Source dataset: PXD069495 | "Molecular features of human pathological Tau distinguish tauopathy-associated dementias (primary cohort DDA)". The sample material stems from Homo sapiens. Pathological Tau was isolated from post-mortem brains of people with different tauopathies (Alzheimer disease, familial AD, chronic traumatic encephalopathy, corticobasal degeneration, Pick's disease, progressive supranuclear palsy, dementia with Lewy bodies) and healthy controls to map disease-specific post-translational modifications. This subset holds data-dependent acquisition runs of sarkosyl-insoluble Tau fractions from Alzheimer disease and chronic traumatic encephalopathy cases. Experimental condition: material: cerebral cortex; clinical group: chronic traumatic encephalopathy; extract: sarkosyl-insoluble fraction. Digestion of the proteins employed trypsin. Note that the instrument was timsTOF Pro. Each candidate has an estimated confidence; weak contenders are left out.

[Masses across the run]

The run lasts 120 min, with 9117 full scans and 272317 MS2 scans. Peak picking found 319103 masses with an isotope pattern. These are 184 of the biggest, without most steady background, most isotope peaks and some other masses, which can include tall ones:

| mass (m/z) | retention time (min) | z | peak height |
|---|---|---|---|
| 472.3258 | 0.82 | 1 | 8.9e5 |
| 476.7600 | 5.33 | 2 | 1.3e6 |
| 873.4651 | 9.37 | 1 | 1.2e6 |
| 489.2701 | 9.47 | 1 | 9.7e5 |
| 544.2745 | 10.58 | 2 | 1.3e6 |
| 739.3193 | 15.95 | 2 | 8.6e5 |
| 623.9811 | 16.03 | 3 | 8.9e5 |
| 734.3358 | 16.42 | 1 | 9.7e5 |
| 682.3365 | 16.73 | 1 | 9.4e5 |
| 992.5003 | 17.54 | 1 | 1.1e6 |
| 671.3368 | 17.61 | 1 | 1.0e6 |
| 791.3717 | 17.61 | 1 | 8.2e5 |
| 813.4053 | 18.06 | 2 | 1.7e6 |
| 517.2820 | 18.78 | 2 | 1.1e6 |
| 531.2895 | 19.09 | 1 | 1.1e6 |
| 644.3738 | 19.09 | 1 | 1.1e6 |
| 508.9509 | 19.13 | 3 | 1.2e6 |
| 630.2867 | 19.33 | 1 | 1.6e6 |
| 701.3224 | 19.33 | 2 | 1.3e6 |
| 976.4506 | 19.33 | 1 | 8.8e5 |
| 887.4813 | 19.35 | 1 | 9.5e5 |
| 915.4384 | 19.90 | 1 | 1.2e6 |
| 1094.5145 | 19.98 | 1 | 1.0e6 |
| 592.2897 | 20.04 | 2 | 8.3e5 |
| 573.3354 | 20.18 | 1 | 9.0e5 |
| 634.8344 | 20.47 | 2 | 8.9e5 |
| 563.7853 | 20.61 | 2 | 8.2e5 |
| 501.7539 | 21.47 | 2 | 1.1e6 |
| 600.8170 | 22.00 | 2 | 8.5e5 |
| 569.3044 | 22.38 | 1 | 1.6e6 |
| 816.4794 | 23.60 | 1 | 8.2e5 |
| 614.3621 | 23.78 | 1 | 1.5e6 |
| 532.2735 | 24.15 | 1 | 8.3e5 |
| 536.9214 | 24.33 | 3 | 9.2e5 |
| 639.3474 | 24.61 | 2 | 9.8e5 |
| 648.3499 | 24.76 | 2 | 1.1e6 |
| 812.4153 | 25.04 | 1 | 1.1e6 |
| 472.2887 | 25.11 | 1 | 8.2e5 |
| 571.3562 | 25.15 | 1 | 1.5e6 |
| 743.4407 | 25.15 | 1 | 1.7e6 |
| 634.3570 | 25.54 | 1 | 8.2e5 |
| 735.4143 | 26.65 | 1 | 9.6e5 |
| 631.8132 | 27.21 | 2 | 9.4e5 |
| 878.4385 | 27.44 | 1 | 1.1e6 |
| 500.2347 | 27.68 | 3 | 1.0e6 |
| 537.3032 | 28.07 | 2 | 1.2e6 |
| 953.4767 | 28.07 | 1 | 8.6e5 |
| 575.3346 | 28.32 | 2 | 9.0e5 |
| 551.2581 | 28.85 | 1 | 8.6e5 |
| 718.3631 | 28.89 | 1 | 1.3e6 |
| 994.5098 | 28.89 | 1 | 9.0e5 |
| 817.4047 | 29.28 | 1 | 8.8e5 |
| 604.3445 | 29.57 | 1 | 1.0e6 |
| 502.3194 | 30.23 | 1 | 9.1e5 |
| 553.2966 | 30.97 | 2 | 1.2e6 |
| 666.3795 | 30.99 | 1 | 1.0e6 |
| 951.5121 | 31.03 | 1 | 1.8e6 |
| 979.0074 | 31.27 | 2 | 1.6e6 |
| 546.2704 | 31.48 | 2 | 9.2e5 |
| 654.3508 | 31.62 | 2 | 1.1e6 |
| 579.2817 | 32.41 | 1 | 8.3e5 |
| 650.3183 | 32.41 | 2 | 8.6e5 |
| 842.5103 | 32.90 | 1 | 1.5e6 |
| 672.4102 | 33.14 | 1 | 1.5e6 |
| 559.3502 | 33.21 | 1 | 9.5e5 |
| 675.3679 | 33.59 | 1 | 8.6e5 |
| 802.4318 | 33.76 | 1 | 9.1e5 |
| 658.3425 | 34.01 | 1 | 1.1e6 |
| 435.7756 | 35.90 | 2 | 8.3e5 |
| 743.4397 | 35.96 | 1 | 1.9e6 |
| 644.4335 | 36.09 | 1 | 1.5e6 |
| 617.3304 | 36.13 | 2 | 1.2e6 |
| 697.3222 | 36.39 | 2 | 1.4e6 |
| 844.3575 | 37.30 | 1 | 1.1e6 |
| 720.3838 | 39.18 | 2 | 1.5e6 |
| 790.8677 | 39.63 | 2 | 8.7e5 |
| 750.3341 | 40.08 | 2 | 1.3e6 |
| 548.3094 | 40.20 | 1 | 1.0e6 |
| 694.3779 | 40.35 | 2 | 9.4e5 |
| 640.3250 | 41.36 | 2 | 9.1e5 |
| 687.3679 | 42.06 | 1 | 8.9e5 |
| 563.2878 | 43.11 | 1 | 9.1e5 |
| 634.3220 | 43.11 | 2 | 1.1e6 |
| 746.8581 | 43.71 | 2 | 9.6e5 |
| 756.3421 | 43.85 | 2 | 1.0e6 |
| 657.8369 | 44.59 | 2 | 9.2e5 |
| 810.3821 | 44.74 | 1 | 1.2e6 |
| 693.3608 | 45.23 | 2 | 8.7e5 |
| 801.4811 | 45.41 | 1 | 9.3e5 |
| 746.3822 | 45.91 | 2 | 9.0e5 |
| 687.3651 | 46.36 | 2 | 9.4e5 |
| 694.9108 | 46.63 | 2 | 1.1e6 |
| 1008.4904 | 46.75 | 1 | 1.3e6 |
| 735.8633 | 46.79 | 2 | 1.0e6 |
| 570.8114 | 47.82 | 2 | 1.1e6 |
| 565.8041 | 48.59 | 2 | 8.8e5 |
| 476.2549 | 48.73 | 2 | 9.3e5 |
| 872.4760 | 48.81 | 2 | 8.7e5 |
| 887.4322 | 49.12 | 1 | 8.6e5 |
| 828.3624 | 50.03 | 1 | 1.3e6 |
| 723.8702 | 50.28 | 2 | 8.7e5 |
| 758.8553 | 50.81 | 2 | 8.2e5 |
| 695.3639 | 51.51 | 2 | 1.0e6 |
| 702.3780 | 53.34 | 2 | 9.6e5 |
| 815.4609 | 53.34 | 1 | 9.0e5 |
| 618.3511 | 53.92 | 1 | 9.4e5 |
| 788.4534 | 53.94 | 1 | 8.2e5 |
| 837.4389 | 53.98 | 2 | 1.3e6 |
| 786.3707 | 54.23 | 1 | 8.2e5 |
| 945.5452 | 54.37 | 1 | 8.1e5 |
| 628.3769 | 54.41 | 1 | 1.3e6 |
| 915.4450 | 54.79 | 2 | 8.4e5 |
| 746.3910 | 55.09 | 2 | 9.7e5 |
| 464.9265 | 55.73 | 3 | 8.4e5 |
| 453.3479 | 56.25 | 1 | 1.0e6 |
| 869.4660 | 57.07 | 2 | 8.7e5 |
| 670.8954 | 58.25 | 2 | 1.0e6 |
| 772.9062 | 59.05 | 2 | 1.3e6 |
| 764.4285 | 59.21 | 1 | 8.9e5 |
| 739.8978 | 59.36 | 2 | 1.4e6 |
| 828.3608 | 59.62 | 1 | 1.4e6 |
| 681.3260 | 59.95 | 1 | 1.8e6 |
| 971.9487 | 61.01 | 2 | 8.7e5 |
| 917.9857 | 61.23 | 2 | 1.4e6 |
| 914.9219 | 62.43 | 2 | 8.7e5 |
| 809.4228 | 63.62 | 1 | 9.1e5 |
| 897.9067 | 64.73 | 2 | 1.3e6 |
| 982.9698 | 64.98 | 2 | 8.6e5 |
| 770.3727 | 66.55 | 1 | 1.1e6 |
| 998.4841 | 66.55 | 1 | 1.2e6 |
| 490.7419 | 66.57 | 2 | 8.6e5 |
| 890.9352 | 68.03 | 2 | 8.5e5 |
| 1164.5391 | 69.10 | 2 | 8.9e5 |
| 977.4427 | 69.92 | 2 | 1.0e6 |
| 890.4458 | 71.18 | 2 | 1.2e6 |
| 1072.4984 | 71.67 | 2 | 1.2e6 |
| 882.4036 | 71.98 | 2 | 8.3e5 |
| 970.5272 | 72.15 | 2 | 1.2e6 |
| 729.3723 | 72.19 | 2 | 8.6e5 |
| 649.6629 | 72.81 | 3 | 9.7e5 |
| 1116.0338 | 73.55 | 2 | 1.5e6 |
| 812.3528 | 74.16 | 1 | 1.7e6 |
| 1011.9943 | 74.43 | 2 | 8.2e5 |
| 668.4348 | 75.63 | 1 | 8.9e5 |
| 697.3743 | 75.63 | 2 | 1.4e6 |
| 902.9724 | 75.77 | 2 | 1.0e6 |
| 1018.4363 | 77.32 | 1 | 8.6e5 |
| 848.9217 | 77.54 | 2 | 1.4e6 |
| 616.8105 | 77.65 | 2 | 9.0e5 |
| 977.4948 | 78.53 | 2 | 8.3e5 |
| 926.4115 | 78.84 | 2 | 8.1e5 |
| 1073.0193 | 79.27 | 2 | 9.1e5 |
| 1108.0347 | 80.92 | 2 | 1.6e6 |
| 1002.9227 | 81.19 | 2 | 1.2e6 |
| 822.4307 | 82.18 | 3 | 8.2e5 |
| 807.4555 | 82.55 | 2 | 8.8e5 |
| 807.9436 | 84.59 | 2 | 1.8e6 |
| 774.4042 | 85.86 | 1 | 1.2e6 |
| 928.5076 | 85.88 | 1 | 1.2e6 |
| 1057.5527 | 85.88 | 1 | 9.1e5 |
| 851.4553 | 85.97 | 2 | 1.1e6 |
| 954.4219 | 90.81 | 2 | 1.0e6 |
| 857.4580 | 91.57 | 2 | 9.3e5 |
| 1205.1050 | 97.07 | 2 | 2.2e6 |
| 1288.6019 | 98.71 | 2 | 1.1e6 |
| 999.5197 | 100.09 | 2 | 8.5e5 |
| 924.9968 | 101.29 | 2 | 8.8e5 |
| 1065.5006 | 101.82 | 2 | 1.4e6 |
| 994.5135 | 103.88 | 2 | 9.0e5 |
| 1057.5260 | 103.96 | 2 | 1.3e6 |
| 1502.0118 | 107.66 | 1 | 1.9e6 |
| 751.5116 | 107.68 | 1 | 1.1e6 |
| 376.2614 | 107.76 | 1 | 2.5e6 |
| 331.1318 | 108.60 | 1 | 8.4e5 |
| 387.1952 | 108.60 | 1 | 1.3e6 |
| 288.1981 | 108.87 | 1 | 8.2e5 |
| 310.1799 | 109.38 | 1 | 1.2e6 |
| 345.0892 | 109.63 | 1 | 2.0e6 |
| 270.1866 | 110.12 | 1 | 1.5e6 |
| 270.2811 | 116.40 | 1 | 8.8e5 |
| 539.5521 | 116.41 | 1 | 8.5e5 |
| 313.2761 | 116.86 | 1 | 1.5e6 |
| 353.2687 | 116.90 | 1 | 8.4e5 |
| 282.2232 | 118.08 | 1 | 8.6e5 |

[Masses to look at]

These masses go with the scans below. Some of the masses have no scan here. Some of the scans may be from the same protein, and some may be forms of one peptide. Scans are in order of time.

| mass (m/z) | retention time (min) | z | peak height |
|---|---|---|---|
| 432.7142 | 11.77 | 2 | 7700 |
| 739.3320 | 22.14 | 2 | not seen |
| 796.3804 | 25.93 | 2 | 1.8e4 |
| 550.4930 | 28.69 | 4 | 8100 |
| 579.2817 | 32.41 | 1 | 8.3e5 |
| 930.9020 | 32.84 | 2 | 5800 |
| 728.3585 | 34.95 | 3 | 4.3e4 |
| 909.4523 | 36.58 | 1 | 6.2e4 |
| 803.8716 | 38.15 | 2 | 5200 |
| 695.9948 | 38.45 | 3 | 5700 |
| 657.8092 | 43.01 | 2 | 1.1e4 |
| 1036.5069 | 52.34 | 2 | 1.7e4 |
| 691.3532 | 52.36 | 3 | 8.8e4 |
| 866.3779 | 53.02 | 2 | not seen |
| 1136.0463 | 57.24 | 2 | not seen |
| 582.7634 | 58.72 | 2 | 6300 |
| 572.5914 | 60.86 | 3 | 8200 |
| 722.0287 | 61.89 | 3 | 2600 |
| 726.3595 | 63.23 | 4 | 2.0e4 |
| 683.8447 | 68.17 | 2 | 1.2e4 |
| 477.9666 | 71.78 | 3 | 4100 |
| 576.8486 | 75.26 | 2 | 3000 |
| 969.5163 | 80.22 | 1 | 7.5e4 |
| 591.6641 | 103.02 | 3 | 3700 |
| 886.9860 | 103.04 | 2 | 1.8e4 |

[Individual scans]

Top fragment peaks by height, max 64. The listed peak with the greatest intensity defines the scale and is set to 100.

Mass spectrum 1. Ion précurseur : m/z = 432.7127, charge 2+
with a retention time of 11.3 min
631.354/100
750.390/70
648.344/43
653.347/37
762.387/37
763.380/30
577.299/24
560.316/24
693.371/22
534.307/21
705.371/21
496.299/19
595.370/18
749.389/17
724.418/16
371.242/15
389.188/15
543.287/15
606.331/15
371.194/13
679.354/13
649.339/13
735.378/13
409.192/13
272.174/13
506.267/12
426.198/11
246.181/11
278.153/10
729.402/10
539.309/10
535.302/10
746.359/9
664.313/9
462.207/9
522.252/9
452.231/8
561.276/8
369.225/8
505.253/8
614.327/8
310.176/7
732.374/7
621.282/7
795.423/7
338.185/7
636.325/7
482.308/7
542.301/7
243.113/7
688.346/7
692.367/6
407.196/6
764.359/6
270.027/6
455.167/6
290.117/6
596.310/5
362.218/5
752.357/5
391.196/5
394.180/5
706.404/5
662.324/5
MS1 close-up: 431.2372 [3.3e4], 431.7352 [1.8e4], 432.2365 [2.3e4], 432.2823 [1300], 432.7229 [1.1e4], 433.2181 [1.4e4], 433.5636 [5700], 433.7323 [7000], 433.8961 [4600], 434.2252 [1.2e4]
Top candidate: TDAAVEMK [95%]
Source protein: Drebrin (DBN1, Q16643)
Ion assignments:
278.15 y2
389.19 y3-H2O
407.20 y3
506.27 y4
577.30 y5
648.34 y6
763.38 y7

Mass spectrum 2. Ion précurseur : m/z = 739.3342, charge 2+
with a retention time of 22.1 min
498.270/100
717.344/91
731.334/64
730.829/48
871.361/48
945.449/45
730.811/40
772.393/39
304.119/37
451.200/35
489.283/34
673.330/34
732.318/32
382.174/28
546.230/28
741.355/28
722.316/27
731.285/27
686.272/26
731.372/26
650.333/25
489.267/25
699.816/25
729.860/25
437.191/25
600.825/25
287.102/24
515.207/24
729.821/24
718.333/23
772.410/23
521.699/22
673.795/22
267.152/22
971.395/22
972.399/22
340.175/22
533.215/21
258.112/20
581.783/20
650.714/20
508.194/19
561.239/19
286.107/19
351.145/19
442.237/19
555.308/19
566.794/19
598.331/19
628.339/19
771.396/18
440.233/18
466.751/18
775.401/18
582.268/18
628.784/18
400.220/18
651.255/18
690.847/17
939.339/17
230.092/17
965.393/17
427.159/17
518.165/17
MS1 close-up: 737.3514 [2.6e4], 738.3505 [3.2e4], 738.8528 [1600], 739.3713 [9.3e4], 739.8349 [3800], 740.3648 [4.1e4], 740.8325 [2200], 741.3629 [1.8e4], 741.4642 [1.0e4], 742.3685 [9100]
Top candidate: TSDTQC[+71.0371]SSVPEPR [90%]
Source protein: CUB and sushi domain-containing protein 1 (CSMD1, Q96PZ7)
Ion assignments:
286.11 b3-H2O
304.12 b3
498.27 y4
515.21 b5-H2O
533.22 b5
730.81 precursor-NH3++
771.40 y7
945.45 y8

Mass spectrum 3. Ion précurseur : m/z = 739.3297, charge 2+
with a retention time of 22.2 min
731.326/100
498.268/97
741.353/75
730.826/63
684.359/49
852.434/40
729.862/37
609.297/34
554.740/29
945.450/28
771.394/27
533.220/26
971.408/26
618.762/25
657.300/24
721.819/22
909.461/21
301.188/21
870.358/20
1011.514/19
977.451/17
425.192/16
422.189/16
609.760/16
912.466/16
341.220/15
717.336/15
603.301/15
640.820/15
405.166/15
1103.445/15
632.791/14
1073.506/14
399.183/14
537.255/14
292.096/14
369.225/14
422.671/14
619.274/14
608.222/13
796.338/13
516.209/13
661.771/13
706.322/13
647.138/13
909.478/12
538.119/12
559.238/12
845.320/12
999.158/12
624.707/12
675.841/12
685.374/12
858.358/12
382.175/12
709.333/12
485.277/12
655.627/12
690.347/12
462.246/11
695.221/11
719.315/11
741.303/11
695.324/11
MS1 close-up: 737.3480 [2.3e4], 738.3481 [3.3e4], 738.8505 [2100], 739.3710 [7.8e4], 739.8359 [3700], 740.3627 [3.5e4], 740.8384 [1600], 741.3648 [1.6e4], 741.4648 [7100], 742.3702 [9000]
The same precursor as scan 2 and at about the same time. The peaks in common include scan 2's b5, y4, y7 and y8.
Top candidate: TSDTQC[+71.0371]SSVPEPR [90%]
Source protein: CUB and sushi domain-containing protein 1 (CSMD1, Q96PZ7)
Ion assignments:
405.17 b4
498.27 y4
533.22 b5
537.26 y9++
684.36 y6
730.83 precursor-NH3++
731.33 precursor-NH3++ iso1
771.39 y7
945.45 y8
1073.51 y9

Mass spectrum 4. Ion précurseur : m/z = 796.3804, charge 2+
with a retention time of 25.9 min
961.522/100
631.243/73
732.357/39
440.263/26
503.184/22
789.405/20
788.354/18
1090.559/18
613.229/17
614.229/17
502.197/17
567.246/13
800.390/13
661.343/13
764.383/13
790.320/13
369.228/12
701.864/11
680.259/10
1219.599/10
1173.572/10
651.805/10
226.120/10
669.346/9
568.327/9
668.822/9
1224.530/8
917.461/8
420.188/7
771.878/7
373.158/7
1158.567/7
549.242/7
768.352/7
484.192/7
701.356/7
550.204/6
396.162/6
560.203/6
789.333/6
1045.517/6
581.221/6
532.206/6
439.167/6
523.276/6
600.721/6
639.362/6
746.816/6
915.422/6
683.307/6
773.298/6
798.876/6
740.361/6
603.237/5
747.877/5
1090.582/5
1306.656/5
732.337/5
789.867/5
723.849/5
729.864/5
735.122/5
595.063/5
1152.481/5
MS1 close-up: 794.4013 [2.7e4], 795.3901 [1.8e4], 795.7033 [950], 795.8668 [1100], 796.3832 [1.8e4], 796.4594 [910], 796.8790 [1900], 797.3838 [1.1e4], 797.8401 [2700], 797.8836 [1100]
Top candidate: AGPM[+15.9949]EEPPQAQAPPR [95%]
Source protein: Drebrin (DBN1, Q16643)
Ion assignments:
226.12 b3
369.23 y3
373.16 b4
440.26 y4
484.19 b5-H2O
502.20 b5
503.18 int(PM[+15.9949]EE)
567.25 b6-CH4SO
568.33 y5
613.23 b6-H2O
631.24 b6
639.36 y6
723.85 y13-NH3++
732.36 y13++
764.38 precursor-CH4SO++
961.52 y9
1090.56 y10
1152.48 b11
1219.60 y11

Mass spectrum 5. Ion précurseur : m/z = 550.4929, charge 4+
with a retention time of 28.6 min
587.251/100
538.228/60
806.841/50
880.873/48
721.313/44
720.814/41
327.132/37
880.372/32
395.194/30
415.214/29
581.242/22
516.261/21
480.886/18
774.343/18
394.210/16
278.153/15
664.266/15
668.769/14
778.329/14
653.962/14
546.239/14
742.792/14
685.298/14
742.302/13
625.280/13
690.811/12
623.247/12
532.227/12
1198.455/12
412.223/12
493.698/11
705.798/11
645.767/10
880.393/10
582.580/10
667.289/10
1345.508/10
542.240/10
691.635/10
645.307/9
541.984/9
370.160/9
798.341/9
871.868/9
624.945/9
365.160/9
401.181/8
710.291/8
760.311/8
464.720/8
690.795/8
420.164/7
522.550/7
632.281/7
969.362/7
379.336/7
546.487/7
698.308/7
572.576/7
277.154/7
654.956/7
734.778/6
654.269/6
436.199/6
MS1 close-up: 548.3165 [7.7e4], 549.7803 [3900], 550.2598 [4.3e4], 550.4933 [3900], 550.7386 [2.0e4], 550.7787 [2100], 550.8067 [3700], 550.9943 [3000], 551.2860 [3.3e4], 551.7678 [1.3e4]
Top candidate: [-18.0106]-EQSIFGDHRDEEEETHMK [60%]; else another sequence or form [40%]
Source protein: Drebrin (DBN1, Q16643), if the peptide is right
Ion assignments:
278.15 y2
327.13 b3
401.18 int(RDE)
415.21 y3
516.26 y4
538.23 y13+++
546.24 precursor-NH3++++
546.49 precursor-NH3++++ iso1
587.25 y14+++
624.95 y15+++
625.28 y15+++ iso1
645.31 y5
653.96 y16+++
720.81 y11++
721.31 y11++ iso1
742.30 b7-NH3
774.34 y6
778.33 y12++
806.84 y13++
871.87 y14-NH3++
880.37 y14++
880.87 y14++ iso1

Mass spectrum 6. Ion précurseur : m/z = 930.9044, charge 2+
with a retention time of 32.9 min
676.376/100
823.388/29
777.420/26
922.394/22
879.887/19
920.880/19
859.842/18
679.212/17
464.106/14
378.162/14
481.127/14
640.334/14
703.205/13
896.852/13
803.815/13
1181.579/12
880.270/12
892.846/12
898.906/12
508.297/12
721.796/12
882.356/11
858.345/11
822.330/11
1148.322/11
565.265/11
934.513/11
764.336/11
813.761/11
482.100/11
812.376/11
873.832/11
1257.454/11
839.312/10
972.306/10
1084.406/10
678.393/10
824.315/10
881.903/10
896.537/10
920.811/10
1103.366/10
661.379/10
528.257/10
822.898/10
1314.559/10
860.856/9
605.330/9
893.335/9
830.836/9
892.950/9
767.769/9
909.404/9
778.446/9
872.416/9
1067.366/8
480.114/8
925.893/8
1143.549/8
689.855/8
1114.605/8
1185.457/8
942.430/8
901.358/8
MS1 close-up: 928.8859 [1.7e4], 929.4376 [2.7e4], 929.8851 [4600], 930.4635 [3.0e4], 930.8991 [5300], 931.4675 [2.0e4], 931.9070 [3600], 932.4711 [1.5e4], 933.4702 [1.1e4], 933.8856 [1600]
Top candidate: unassigned

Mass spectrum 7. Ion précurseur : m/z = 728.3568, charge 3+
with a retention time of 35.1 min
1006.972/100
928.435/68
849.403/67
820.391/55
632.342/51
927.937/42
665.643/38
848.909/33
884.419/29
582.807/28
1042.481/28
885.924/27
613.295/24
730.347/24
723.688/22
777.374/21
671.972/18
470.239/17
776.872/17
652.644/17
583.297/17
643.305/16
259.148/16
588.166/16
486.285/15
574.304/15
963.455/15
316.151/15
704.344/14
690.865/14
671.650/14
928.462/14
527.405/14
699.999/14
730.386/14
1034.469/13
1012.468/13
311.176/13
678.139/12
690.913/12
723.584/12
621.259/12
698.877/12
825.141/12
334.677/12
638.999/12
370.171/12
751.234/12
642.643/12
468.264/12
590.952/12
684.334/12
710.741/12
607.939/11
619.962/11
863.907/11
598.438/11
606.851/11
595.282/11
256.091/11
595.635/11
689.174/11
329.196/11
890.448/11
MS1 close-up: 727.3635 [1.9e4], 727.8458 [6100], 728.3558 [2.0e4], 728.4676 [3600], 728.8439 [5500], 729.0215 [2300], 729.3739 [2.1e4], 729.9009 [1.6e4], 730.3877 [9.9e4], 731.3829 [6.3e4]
Top candidate: VASASAGSC[+71.0371]DVPSPFNHRPGR [99%]
Source protein: a variant or close relative of Drebrin (DBN1, Q16643)
Ion assignments:
311.18 b4-H2O
329.20 y3
468.26 y4-NH3
582.81 y10++
613.30 b8-H2O
632.34 y11++
642.64 y18+++
671.65 y19+++
776.87 y13++
777.37 y13++ iso1
820.39 y14++
848.91 y15++
884.42 y16++
927.94 b18++
928.44 b18++ iso1
963.46 y18++
1006.97 y19++
1042.48 y20++

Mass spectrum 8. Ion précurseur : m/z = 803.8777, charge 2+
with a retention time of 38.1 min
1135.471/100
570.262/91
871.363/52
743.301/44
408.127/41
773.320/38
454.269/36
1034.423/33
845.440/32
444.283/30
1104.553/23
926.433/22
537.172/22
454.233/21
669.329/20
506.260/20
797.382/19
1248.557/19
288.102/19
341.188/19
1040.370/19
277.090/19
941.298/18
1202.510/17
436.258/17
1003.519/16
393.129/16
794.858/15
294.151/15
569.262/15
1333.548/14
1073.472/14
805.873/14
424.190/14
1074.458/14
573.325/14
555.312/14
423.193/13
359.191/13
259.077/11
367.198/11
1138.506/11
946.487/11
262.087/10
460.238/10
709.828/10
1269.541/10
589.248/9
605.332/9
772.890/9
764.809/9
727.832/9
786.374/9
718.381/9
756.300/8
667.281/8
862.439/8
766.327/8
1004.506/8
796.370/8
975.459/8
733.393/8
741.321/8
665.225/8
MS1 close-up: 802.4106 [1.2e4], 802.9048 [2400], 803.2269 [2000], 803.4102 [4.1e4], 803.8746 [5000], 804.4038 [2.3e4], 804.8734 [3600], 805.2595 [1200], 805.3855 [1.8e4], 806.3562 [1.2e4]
Top candidate: LGSTITYQC[+71.0371]DSGYK [99%]
Source protein: CUB and sushi domain-containing protein 1 (CSMD1, Q96PZ7)
Ion assignments:
341.19 b4-H2O
359.19 b4
367.20 y3
454.23 y4
454.27 b5-H2O
506.26 int(ITYQ)
555.31 b6-H2O
569.26 y5
573.33 b6
709.83 y12-H2O++
718.38 b7-H2O
743.30 y6
794.86 precursor-H2O++
871.36 y7
1034.42 y8
1135.47 y9
1248.56 y10

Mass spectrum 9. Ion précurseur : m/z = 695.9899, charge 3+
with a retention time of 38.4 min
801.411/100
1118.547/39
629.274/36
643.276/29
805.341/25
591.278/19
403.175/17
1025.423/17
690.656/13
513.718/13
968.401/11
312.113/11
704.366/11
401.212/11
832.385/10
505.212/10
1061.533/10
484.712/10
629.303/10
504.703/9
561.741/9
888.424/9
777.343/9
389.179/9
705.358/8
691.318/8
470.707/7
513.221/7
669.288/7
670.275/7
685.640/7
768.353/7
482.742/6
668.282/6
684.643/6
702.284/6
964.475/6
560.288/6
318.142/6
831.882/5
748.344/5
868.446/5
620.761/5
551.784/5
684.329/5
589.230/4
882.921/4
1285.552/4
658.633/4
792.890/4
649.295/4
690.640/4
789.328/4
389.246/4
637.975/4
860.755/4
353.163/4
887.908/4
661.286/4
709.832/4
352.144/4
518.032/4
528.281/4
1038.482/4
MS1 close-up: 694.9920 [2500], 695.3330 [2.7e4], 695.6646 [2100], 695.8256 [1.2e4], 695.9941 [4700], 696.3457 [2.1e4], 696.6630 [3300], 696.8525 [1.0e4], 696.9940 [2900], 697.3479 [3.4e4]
Top candidate: C[+71.0371]HLQDHYGPYPLAESER [99%]
Source protein: Connector enhancer of kinase suppressor of ras 2 (CNKSR2, Q8WXI2)
Ion assignments:
312.11 b2
401.21 y7++
403.18 b6++
482.74 y8++
484.71 b7++
504.70 b8-NH3++
513.22 b8++
561.74 b9++
591.28 y5
637.98 y16+++
643.28 b10++
668.28 b5
704.37 y6
709.83 y12++
748.34 b12++
777.34 a6
801.41 y7
805.34 b6
887.91 y15++
964.48 y8
968.40 b7
1025.42 b8
1061.53 y9
1118.55 y10
1285.55 b10

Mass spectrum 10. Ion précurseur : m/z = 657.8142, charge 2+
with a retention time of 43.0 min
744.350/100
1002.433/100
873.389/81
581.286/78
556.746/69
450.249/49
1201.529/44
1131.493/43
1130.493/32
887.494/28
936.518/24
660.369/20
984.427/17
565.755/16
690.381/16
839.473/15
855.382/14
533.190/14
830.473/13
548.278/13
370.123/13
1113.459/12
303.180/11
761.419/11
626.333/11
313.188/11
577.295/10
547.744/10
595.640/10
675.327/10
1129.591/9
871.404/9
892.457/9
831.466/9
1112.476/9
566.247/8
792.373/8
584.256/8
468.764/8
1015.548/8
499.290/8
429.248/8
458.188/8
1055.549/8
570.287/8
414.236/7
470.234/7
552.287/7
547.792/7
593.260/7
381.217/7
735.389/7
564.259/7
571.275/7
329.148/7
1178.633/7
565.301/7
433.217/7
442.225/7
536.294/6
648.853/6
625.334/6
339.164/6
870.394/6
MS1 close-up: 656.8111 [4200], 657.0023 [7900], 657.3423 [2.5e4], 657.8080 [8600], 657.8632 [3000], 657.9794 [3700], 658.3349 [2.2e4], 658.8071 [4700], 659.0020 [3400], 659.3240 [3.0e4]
Top candidate: IAQEEYMFQR [99%]
Source protein: Connector enhancer of kinase suppressor of ras 2 (CNKSR2, Q8WXI2)
Ion assignments:
303.18 y2
313.19 b3
329.15 int(AQE)
414.24 a4
433.22 y3-NH3
442.23 b4
450.25 y3
458.19 int(AQEE)
556.75 y8-H2O++
564.26 y4-NH3
565.76 y8++
571.28 b5
581.29 y4
744.35 y5
855.38 y6-H2O
873.39 y6
984.43 y7-H2O
1002.43 y7
1112.48 y8-H2O
1113.46 y8-NH3
1130.49 y8
1131.49 y8 iso1
1201.53 y9

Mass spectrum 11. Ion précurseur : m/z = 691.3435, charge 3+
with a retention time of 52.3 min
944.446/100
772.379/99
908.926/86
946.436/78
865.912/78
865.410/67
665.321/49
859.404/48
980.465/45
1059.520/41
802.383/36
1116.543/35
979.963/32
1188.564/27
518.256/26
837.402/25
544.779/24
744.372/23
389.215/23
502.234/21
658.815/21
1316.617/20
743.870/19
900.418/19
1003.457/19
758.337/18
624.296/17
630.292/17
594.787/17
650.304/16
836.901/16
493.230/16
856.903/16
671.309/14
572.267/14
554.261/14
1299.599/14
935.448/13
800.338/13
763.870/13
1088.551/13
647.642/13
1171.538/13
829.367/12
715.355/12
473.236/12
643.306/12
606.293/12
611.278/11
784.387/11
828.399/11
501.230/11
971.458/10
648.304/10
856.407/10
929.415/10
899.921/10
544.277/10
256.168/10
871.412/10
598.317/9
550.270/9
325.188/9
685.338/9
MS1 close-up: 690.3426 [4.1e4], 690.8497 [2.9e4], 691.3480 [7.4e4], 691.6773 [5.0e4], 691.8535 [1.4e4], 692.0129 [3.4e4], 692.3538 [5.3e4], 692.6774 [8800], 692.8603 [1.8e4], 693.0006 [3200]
Top candidate: LAASGEGGLQELSGHFENQK [99%]
Source protein: Drebrin (DBN1, Q16643)
Ion assignments:
256.17 b3
325.19 b4-H2O
389.22 y3
501.23 y4-NH3
518.26 y4
594.79 y10++
643.31 b8
648.30 y5-NH3
650.30 y11-NH3++
658.82 y11++
665.32 y5
685.34 precursor-H2O+++
715.36 y12++
743.87 y13++
744.37 y13++ iso1
763.87 y14-NH3++
772.38 y14++
802.38 y6
836.90 y15++
837.40 y15++ iso1
856.41 y16-H2O++
856.90 y16-NH3++
859.40 y7
865.41 y16++
865.91 y16++ iso1
899.92 y17-H2O++
900.42 y17-NH3++
908.93 y17++
929.42 y8-NH3
935.45 y18-H2O++
944.45 y18++
946.44 y8
971.46 y19-NH3++
979.96 y19++
980.47 y19++ iso1
1059.52 y9
1171.54 y10-NH3
1188.56 y10
1299.60 y11-NH3
1316.62 y11

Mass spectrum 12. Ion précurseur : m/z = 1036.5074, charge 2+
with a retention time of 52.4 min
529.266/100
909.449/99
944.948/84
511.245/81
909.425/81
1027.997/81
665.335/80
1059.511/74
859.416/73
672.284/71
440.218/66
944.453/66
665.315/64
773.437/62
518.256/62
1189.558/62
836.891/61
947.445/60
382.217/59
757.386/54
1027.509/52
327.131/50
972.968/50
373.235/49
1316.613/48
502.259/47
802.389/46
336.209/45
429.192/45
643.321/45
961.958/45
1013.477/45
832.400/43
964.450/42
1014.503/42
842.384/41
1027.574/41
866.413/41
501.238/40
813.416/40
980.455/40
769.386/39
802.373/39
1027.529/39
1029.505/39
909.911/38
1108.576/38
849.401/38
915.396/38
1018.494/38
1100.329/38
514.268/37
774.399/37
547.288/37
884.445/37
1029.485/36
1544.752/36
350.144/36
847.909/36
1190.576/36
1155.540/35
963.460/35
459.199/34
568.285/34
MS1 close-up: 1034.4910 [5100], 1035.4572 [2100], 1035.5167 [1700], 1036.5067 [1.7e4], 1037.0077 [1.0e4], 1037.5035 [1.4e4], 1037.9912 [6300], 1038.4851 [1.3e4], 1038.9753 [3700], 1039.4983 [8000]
Same neutral mass as scan 11, at another charge and at about the same time. Recurring here: scan 11's y4, y5, y6, y7, y9, y11, y15++ and y18++.
Top candidate: LAASGEGGLQELSGHFENQK [99%]
Source protein: Drebrin (DBN1, Q16643)
Ion assignments:
429.19 int(SGHF)
501.24 y4-NH3
511.25 b6-H2O
518.26 y4
529.27 b6
665.34 y5
802.39 y6
836.89 y15++
842.38 y7-NH3
859.42 y7
884.45 b10
944.45 y18++
944.95 y18++ iso1
963.46 b19++
1013.48 b11
1027.51 precursor-H2O++
1028.00 precursor-NH3++
1059.51 y9
1108.58 b12-H2O
1316.61 y11

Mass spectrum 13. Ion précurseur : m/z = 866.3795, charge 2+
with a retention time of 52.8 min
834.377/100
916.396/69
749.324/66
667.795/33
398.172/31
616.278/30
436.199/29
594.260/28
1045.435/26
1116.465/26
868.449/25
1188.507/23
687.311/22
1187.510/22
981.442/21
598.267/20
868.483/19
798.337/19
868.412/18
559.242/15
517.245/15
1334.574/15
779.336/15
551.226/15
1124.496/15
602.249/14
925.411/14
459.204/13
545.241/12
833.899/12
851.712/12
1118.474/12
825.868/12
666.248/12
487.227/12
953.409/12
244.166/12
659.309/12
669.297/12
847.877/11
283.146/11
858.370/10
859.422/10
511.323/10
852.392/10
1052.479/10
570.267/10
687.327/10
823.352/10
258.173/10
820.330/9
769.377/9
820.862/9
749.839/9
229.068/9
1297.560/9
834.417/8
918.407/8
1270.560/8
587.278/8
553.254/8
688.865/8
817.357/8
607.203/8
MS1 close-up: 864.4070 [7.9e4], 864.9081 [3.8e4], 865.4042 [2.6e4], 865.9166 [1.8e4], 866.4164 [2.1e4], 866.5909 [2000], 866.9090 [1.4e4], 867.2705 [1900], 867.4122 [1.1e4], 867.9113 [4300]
Top candidate: SFYFAAEHLDDM[+15.9949]NR [99%]
Source protein: Connector enhancer of kinase suppressor of ras 2 (CNKSR2, Q8WXI2)
Ion assignments:
398.17 b3
436.20 y3
487.23 y4-CH4SO
517.25 a4
545.24 b4
551.23 y4
594.26 y10++
598.27 b5-H2O
602.25 y5-CH4SO
616.28 b5
666.25 y5
667.80 y11++
669.30 b6-H2O
687.31 b6
749.32 y12++
779.34 y6
798.34 b7-H2O
834.38 precursor-CH4SO++
852.39 y7-CH4SO
916.40 y7
953.41 b8
981.44 y8-CH4SO
1045.44 y8
1052.48 y9-CH4SO
1116.47 y9
1187.51 y10
1188.51 y10 iso1
1334.57 y11

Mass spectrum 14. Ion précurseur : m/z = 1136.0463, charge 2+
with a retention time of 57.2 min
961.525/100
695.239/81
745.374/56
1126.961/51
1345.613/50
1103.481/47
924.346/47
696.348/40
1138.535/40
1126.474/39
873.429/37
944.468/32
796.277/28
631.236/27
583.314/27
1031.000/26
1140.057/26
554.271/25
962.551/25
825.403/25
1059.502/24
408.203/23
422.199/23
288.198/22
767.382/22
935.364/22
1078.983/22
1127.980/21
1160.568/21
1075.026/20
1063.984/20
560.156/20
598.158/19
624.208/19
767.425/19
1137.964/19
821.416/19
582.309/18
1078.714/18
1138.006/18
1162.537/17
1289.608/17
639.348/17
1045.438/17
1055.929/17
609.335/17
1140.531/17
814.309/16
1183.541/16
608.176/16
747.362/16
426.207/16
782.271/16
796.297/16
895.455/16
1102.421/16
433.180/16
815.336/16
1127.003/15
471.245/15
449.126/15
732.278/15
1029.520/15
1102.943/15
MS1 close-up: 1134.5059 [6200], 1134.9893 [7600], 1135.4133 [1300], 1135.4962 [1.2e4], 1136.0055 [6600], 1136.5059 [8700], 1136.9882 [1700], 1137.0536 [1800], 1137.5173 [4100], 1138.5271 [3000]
Top candidate: AAAPQAWAGPMEEPPQAQAPPR [60%]; else another sequence or form [40%]
Source protein: Drebrin (DBN1, Q16643), if the peptide is right
Ion assignments:
422.20 b5-NH3
639.35 y6
696.35 b7
767.38 b8
767.43 y7
961.53 y9

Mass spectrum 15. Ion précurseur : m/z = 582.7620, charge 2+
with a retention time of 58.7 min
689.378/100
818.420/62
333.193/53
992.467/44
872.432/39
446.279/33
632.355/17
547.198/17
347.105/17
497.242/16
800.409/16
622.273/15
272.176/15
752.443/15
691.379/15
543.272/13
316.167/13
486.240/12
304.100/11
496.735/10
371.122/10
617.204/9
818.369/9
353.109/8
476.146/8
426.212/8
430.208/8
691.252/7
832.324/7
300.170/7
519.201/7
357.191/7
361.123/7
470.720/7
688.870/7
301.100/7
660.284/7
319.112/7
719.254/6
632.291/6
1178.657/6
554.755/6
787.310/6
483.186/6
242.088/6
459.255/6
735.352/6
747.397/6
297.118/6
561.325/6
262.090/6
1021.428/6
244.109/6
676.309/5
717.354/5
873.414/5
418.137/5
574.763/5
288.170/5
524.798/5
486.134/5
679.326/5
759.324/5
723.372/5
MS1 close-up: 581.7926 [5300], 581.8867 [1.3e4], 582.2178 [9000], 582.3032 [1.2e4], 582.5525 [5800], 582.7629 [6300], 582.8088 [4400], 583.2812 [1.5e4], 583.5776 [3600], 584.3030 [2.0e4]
Top candidate: GDC[+71.0371]EGWLWK [99%]
Source protein: Connector enhancer of kinase suppressor of ras 2 (CNKSR2, Q8WXI2)
Ion assignments:
244.11 int(GW)
272.18 int(WL-CO)
300.17 int(WL)
316.17 y2-NH3
319.11 a3
333.19 y2
347.11 b3
357.19 int(GWL)
446.28 y3
476.15 b4
496.74 y7++
543.27 int(GWLW)
547.20 int(C[+71.0371]EGW)
632.36 y4
689.38 y5
691.25 a6
719.25 b6
800.41 y6-H2O
818.42 y6
832.32 b7
992.47 y7

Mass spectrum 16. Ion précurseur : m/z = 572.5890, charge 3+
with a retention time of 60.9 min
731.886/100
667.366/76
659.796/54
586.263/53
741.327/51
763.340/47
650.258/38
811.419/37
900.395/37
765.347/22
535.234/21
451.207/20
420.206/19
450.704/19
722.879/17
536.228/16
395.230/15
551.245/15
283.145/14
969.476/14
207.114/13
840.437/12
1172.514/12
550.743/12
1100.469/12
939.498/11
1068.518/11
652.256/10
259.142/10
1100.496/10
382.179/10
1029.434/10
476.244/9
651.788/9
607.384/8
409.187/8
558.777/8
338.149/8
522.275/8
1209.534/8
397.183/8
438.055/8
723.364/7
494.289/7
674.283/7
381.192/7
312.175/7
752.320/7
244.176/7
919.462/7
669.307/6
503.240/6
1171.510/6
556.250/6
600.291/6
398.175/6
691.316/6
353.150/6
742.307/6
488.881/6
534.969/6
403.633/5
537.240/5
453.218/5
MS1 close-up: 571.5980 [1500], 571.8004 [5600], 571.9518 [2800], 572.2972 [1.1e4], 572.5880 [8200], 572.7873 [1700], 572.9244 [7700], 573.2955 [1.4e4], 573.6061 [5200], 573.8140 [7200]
Compared with scan 13, this peptide measures about 16.00 Da lighter. Shared peaks include scan 13's b3. Shifted by that mass: that scan's y3 to 420.21, y4 to 535.23, y5 to 650.26, y6 to 763.34, y7 to 900.40.
Top candidate: SFYFAAEHLDDMNR [99%]
Source protein: Connector enhancer of kinase suppressor of ras 2 (CNKSR2, Q8WXI2)
Ion assignments:
207.11 a2
338.15 int(AEH)
382.18 y6++
398.18 b3
420.21 y3
450.70 y7++
451.21 y7++ iso1
535.23 y4
550.74 y9++
551.25 y9++ iso1
586.26 y10++
650.26 y5
659.80 y11++
669.31 b6-H2O
741.33 y12++
763.34 y6
900.40 y7
1029.43 y8
1100.47 y9
1171.51 y10

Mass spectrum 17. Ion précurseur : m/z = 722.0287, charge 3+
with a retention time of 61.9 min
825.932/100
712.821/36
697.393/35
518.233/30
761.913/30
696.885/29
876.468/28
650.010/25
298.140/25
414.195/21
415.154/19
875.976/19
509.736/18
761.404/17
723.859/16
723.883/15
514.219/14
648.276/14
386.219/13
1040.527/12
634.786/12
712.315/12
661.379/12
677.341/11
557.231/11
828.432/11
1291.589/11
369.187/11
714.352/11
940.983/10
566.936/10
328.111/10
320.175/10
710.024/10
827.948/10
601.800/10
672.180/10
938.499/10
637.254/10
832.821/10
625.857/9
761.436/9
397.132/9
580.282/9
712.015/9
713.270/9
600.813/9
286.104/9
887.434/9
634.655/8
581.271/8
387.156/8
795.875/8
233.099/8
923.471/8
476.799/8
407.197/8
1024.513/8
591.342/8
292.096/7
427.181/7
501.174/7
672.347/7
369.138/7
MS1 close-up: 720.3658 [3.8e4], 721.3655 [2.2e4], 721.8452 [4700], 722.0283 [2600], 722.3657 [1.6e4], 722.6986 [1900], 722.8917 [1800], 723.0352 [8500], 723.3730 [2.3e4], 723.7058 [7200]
Top candidate: SES[-18.0106]EVEEAAAIIAQRPDNPR [10%]; else S[-18.0106]ESEVEEAAAIIAQRPDNPR [10%]; else SESE[-18.0106]VEEAAAIIAQRPDNPR [10%]; else SE[-18.0106]SEVEEAAAIIAQRPDNPR [5%]; else another sequence or form [65%]
Source protein: Drebrin (DBN1, Q16643), if the peptide is right
Ion assignments, taking the likeliest candidate:
286.10 b3
298.14 int(S[-18.0106]EV)
369.19 y3-NH3
386.22 y3
387.16 a4
397.13 b4-H2O
415.15 b4
427.18 int(ES[-18.0106]EV)
514.22 b5
580.28 y5-H2O
581.27 y5-NH3
625.86 y11++
661.38 y12++
696.89 y13++
697.39 y13++ iso1
761.40 y14++
825.93 y15++

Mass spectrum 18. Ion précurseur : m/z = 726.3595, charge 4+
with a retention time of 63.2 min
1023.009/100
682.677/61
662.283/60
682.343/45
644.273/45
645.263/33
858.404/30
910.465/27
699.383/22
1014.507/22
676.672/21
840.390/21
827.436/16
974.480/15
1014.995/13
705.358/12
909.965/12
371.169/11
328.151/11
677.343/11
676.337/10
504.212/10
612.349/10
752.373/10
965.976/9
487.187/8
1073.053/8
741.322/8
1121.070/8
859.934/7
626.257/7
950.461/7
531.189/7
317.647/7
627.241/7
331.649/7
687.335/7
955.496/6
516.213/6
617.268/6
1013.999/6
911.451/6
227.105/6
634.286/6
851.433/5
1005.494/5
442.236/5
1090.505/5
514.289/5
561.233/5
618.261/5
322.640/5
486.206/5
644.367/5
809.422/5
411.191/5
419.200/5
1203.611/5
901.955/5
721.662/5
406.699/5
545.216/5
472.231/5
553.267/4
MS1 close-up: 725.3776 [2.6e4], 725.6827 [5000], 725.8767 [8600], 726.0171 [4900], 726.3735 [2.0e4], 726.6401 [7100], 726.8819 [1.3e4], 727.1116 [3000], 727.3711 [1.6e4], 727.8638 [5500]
Top candidate: QDIM[+15.9949]GTPVPETTLYHTFQQSSLQHK [90%]
Source protein: Connector enhancer of kinase suppressor of ras 2 (CNKSR2, Q8WXI2)
Ion assignments:
227.11 int(PE)
328.15 int(PET)
419.20 int(IM[+15.9949]GT)
486.21 b4-H2O
487.19 b4-NH3
504.21 b4
561.23 b5
612.35 y5
634.29 a6
644.27 b6-H2O
645.26 b6-NH3
662.28 b6
682.34 y17+++
682.68 y17+++ iso1
699.38 y6
741.32 b7-H2O
752.37 y12++
809.42 y7-H2O
827.44 y7
840.39 b8-H2O
858.40 b8
909.97 y15++
955.50 y8
965.98 y16-NH3++
1014.00 y17-H2O++
1014.51 y17-NH3++
1023.01 y17++
1121.07 y19++
1203.61 y10

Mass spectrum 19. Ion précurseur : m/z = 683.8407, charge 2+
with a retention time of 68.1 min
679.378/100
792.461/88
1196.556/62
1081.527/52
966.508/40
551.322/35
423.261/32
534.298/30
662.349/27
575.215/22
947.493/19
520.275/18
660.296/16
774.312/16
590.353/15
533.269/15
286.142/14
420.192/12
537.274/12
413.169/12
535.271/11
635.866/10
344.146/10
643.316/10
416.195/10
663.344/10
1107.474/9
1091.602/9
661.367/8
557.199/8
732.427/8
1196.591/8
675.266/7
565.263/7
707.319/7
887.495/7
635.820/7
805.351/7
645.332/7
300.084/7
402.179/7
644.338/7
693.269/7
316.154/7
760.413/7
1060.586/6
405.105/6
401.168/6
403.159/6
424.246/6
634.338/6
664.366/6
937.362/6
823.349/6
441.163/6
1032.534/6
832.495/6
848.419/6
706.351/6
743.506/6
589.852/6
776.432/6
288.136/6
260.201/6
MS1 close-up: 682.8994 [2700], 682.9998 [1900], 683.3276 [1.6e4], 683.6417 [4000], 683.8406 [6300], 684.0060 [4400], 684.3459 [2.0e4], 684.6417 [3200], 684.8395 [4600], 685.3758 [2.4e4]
Top candidate: GLDDC[+71.0371]LQQYIK [99%]
Source protein: Connector enhancer of kinase suppressor of ras 2 (CNKSR2, Q8WXI2)
Ion assignments:
260.20 y2
286.14 b3
288.14 int(C[+71.0371]L)
344.15 int(LDD)
401.17 b4
405.11 int(DDC[+71.0371])
416.20 int(C[+71.0371]LQ)
420.19 int(QQY)
423.26 y3
533.27 int(LQQY)
534.30 y4-NH3
551.32 y4
557.20 b5-H2O
575.22 b5
662.35 y5-NH3
679.38 y5
792.46 y6
966.51 y7
1081.53 y8
1107.47 b9
1196.56 y9

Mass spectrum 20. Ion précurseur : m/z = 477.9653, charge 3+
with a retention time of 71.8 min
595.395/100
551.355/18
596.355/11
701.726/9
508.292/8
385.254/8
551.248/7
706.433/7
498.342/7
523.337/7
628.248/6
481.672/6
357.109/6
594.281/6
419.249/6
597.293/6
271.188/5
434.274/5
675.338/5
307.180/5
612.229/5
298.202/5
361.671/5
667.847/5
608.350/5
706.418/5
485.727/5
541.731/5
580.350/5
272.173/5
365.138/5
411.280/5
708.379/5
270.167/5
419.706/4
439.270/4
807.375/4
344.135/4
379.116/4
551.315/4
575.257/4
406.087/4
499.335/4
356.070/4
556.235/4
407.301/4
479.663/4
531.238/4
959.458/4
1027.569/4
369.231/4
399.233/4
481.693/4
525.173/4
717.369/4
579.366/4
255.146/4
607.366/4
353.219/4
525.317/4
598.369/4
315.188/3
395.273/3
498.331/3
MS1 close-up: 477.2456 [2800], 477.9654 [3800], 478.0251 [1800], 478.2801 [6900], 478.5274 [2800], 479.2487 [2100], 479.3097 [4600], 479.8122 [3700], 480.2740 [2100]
Top candidate: WKPLALQPLIPR [99%]
Source protein: Connector enhancer of kinase suppressor of ras 2 (CNKSR2, Q8WXI2)
Ion assignments:
255.15 y2-NH3
272.17 y2
298.20 y5++
315.19 b2
385.25 y3
419.25 b7++
498.34 y4
508.29 b4-NH3
525.32 b4
595.40 y5
596.36 b5
706.42 y6-NH3

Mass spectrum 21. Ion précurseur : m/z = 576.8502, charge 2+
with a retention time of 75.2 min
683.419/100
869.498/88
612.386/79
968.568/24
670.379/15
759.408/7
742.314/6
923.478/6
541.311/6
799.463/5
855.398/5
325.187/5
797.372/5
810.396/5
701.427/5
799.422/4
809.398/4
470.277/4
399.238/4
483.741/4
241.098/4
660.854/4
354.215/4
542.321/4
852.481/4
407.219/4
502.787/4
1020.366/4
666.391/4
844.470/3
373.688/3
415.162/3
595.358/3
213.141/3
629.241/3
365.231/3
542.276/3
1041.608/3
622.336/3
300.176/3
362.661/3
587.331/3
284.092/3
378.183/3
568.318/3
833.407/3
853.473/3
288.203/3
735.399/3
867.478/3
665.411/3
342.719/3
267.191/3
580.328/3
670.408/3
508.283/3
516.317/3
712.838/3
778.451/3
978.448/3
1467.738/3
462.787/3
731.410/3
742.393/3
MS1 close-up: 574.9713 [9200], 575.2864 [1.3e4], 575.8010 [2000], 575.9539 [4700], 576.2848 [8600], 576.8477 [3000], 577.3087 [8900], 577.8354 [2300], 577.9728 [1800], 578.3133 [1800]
Top candidate: AIVWAPNLLR [90%]; else ALVWAPNLLR [10%]
Source protein: Rho GTPase-activating protein 32 (ARHGAP32, A7KAX9) (or a close relative)
Ion assignments, taking the likeliest candidate:
288.20 y2
325.19 int(PNL)
399.24 int(IVW)
470.28 b4
541.31 b5
595.36 y5-NH3
612.39 y5
666.39 y6-NH3
683.42 y6
852.48 y7-NH3
869.50 y7
968.57 y8

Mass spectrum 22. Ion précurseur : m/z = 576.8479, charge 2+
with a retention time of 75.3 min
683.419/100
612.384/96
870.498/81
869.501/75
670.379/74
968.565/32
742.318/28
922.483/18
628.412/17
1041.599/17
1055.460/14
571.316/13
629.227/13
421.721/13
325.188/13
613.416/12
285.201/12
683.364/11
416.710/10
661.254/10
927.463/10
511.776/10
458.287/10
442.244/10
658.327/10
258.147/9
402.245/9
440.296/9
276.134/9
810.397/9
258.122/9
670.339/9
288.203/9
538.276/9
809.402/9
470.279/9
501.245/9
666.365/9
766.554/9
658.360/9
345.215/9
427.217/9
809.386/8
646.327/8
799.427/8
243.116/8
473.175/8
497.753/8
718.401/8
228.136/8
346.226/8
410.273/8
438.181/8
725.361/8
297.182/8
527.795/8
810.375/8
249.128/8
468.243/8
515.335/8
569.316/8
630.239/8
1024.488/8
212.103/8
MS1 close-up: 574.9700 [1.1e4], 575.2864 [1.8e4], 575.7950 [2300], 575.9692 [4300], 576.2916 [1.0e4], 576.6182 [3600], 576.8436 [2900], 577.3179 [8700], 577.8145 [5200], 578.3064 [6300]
Same precursor as scan 21 and at about the same time. Recurring here: that scan's b4, y2, y5, y6, y7 and y8.
Top candidate: AIVWAPNLLR [90%]; else ALVWAPNLLR [10%]
Source protein: Rho GTPase-activating protein 32 (ARHGAP32, A7KAX9) (or a close relative)
Ion assignments, taking the likeliest candidate:
288.20 y2
325.19 int(PNL)
470.28 b4
515.34 y4
612.38 y5
683.42 y6
869.50 y7
870.50 y7 iso1
968.57 y8

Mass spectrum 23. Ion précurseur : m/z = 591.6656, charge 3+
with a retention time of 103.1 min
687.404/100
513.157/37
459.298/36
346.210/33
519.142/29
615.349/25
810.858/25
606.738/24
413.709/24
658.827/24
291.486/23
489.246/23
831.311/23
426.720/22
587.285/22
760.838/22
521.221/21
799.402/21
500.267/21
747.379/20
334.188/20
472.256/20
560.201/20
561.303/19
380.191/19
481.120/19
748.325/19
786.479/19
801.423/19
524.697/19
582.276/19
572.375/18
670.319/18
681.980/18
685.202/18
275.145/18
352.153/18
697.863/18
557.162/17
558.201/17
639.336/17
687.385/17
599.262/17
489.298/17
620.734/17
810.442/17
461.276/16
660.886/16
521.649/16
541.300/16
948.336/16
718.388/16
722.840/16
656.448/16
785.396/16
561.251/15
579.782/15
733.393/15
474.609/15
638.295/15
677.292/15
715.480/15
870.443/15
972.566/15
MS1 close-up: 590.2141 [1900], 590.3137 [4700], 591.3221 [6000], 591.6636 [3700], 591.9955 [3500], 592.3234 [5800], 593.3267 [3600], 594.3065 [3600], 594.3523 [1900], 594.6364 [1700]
Top candidate: LPNDFLTSVVDLIGAAK [90%]
Source protein: Connector enhancer of kinase suppressor of ras 2 (CNKSR2, Q8WXI2)
Ion assignments:
346.21 y4
459.30 y5
572.38 y6
587.29 b5
687.40 y7
786.48 y8
801.42 b7
870.44 b8-H2O
972.57 y10

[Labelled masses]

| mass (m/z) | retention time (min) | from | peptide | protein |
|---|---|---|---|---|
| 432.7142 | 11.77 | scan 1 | TDAAVEMK | DBN1 |
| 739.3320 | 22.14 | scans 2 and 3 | TSDTQC[+71.0371]SSVPEPR | CSMD1 |
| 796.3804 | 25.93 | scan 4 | AGPM[+15.9949]EEPPQAQAPPR | DBN1 |
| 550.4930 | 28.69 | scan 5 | [-18.0106]-EQSIFGDHRDEEEETHMK (uncertain) | DBN1, if the peptide is right |
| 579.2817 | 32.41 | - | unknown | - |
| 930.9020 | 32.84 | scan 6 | unknown | - |
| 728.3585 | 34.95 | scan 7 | VASASAGSC[+71.0371]DVPSPFNHRPGR | a variant or close relative of DBN1 |
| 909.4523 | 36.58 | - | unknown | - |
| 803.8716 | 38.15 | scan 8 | LGSTITYQC[+71.0371]DSGYK | CSMD1 |
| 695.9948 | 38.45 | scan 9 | C[+71.0371]HLQDHYGPYPLAESER | CNKSR2 |
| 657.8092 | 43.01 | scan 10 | IAQEEYMFQR | CNKSR2 |
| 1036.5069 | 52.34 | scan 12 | LAASGEGGLQELSGHFENQK | DBN1 |
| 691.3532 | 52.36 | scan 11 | LAASGEGGLQELSGHFENQK | DBN1 |
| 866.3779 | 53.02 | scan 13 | SFYFAAEHLDDM[+15.9949]NR | CNKSR2 |
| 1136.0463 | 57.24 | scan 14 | AAAPQAWAGPMEEPPQAQAPPR (uncertain) | DBN1, if the peptide is right |
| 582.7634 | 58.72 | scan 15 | GDC[+71.0371]EGWLWK | CNKSR2 |
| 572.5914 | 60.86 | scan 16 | SFYFAAEHLDDMNR | CNKSR2 |
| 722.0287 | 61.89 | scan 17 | SES[-18.0106]EVEEAAAIIAQRPDNPR (only a guess) | DBN1, if the peptide is right |
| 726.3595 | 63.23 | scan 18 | QDIM[+15.9949]GTPVPETTLYHTFQQSSLQHK | CNKSR2 |
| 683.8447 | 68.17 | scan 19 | GLDDC[+71.0371]LQQYIK | CNKSR2 |
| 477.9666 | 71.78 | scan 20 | WKPLALQPLIPR | CNKSR2 |
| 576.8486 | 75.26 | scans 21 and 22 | AIVWAPNLLR | ARHGAP32 (or a close relative) |
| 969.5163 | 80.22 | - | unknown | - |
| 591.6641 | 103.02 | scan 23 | LPNDFLTSVVDLIGAAK | CNKSR2 |
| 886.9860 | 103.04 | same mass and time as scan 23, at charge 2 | LPNDFLTSVVDLIGAAK | CNKSR2 |

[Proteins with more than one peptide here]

- Scans 1, 4, 7, 11 and 12: 4 peptides of Drebrin (DBN1, Q16643) or of its close relatives. Scans 5, 14 and 17 may belong here too.
- Scans 2, 3 and 8: 2 peptides of CUB and sushi domain-containing protein 1 (CSMD1, Q96PZ7). These scans cover residues 1582-1595 and 1736-1748 of its 3564 residues.
- Scans 9, 10, 13, 15, 16, 18, 19, 20 and 23: 8 peptides of Connector enhancer of kinase suppressor of ras 2 (CNKSR2, Q8WXI2). These scans cover residues 22-32, 120-136, 313-324, 477-486, 522-546, 571-579, 646-659 and 815-831 of its 1034 residues.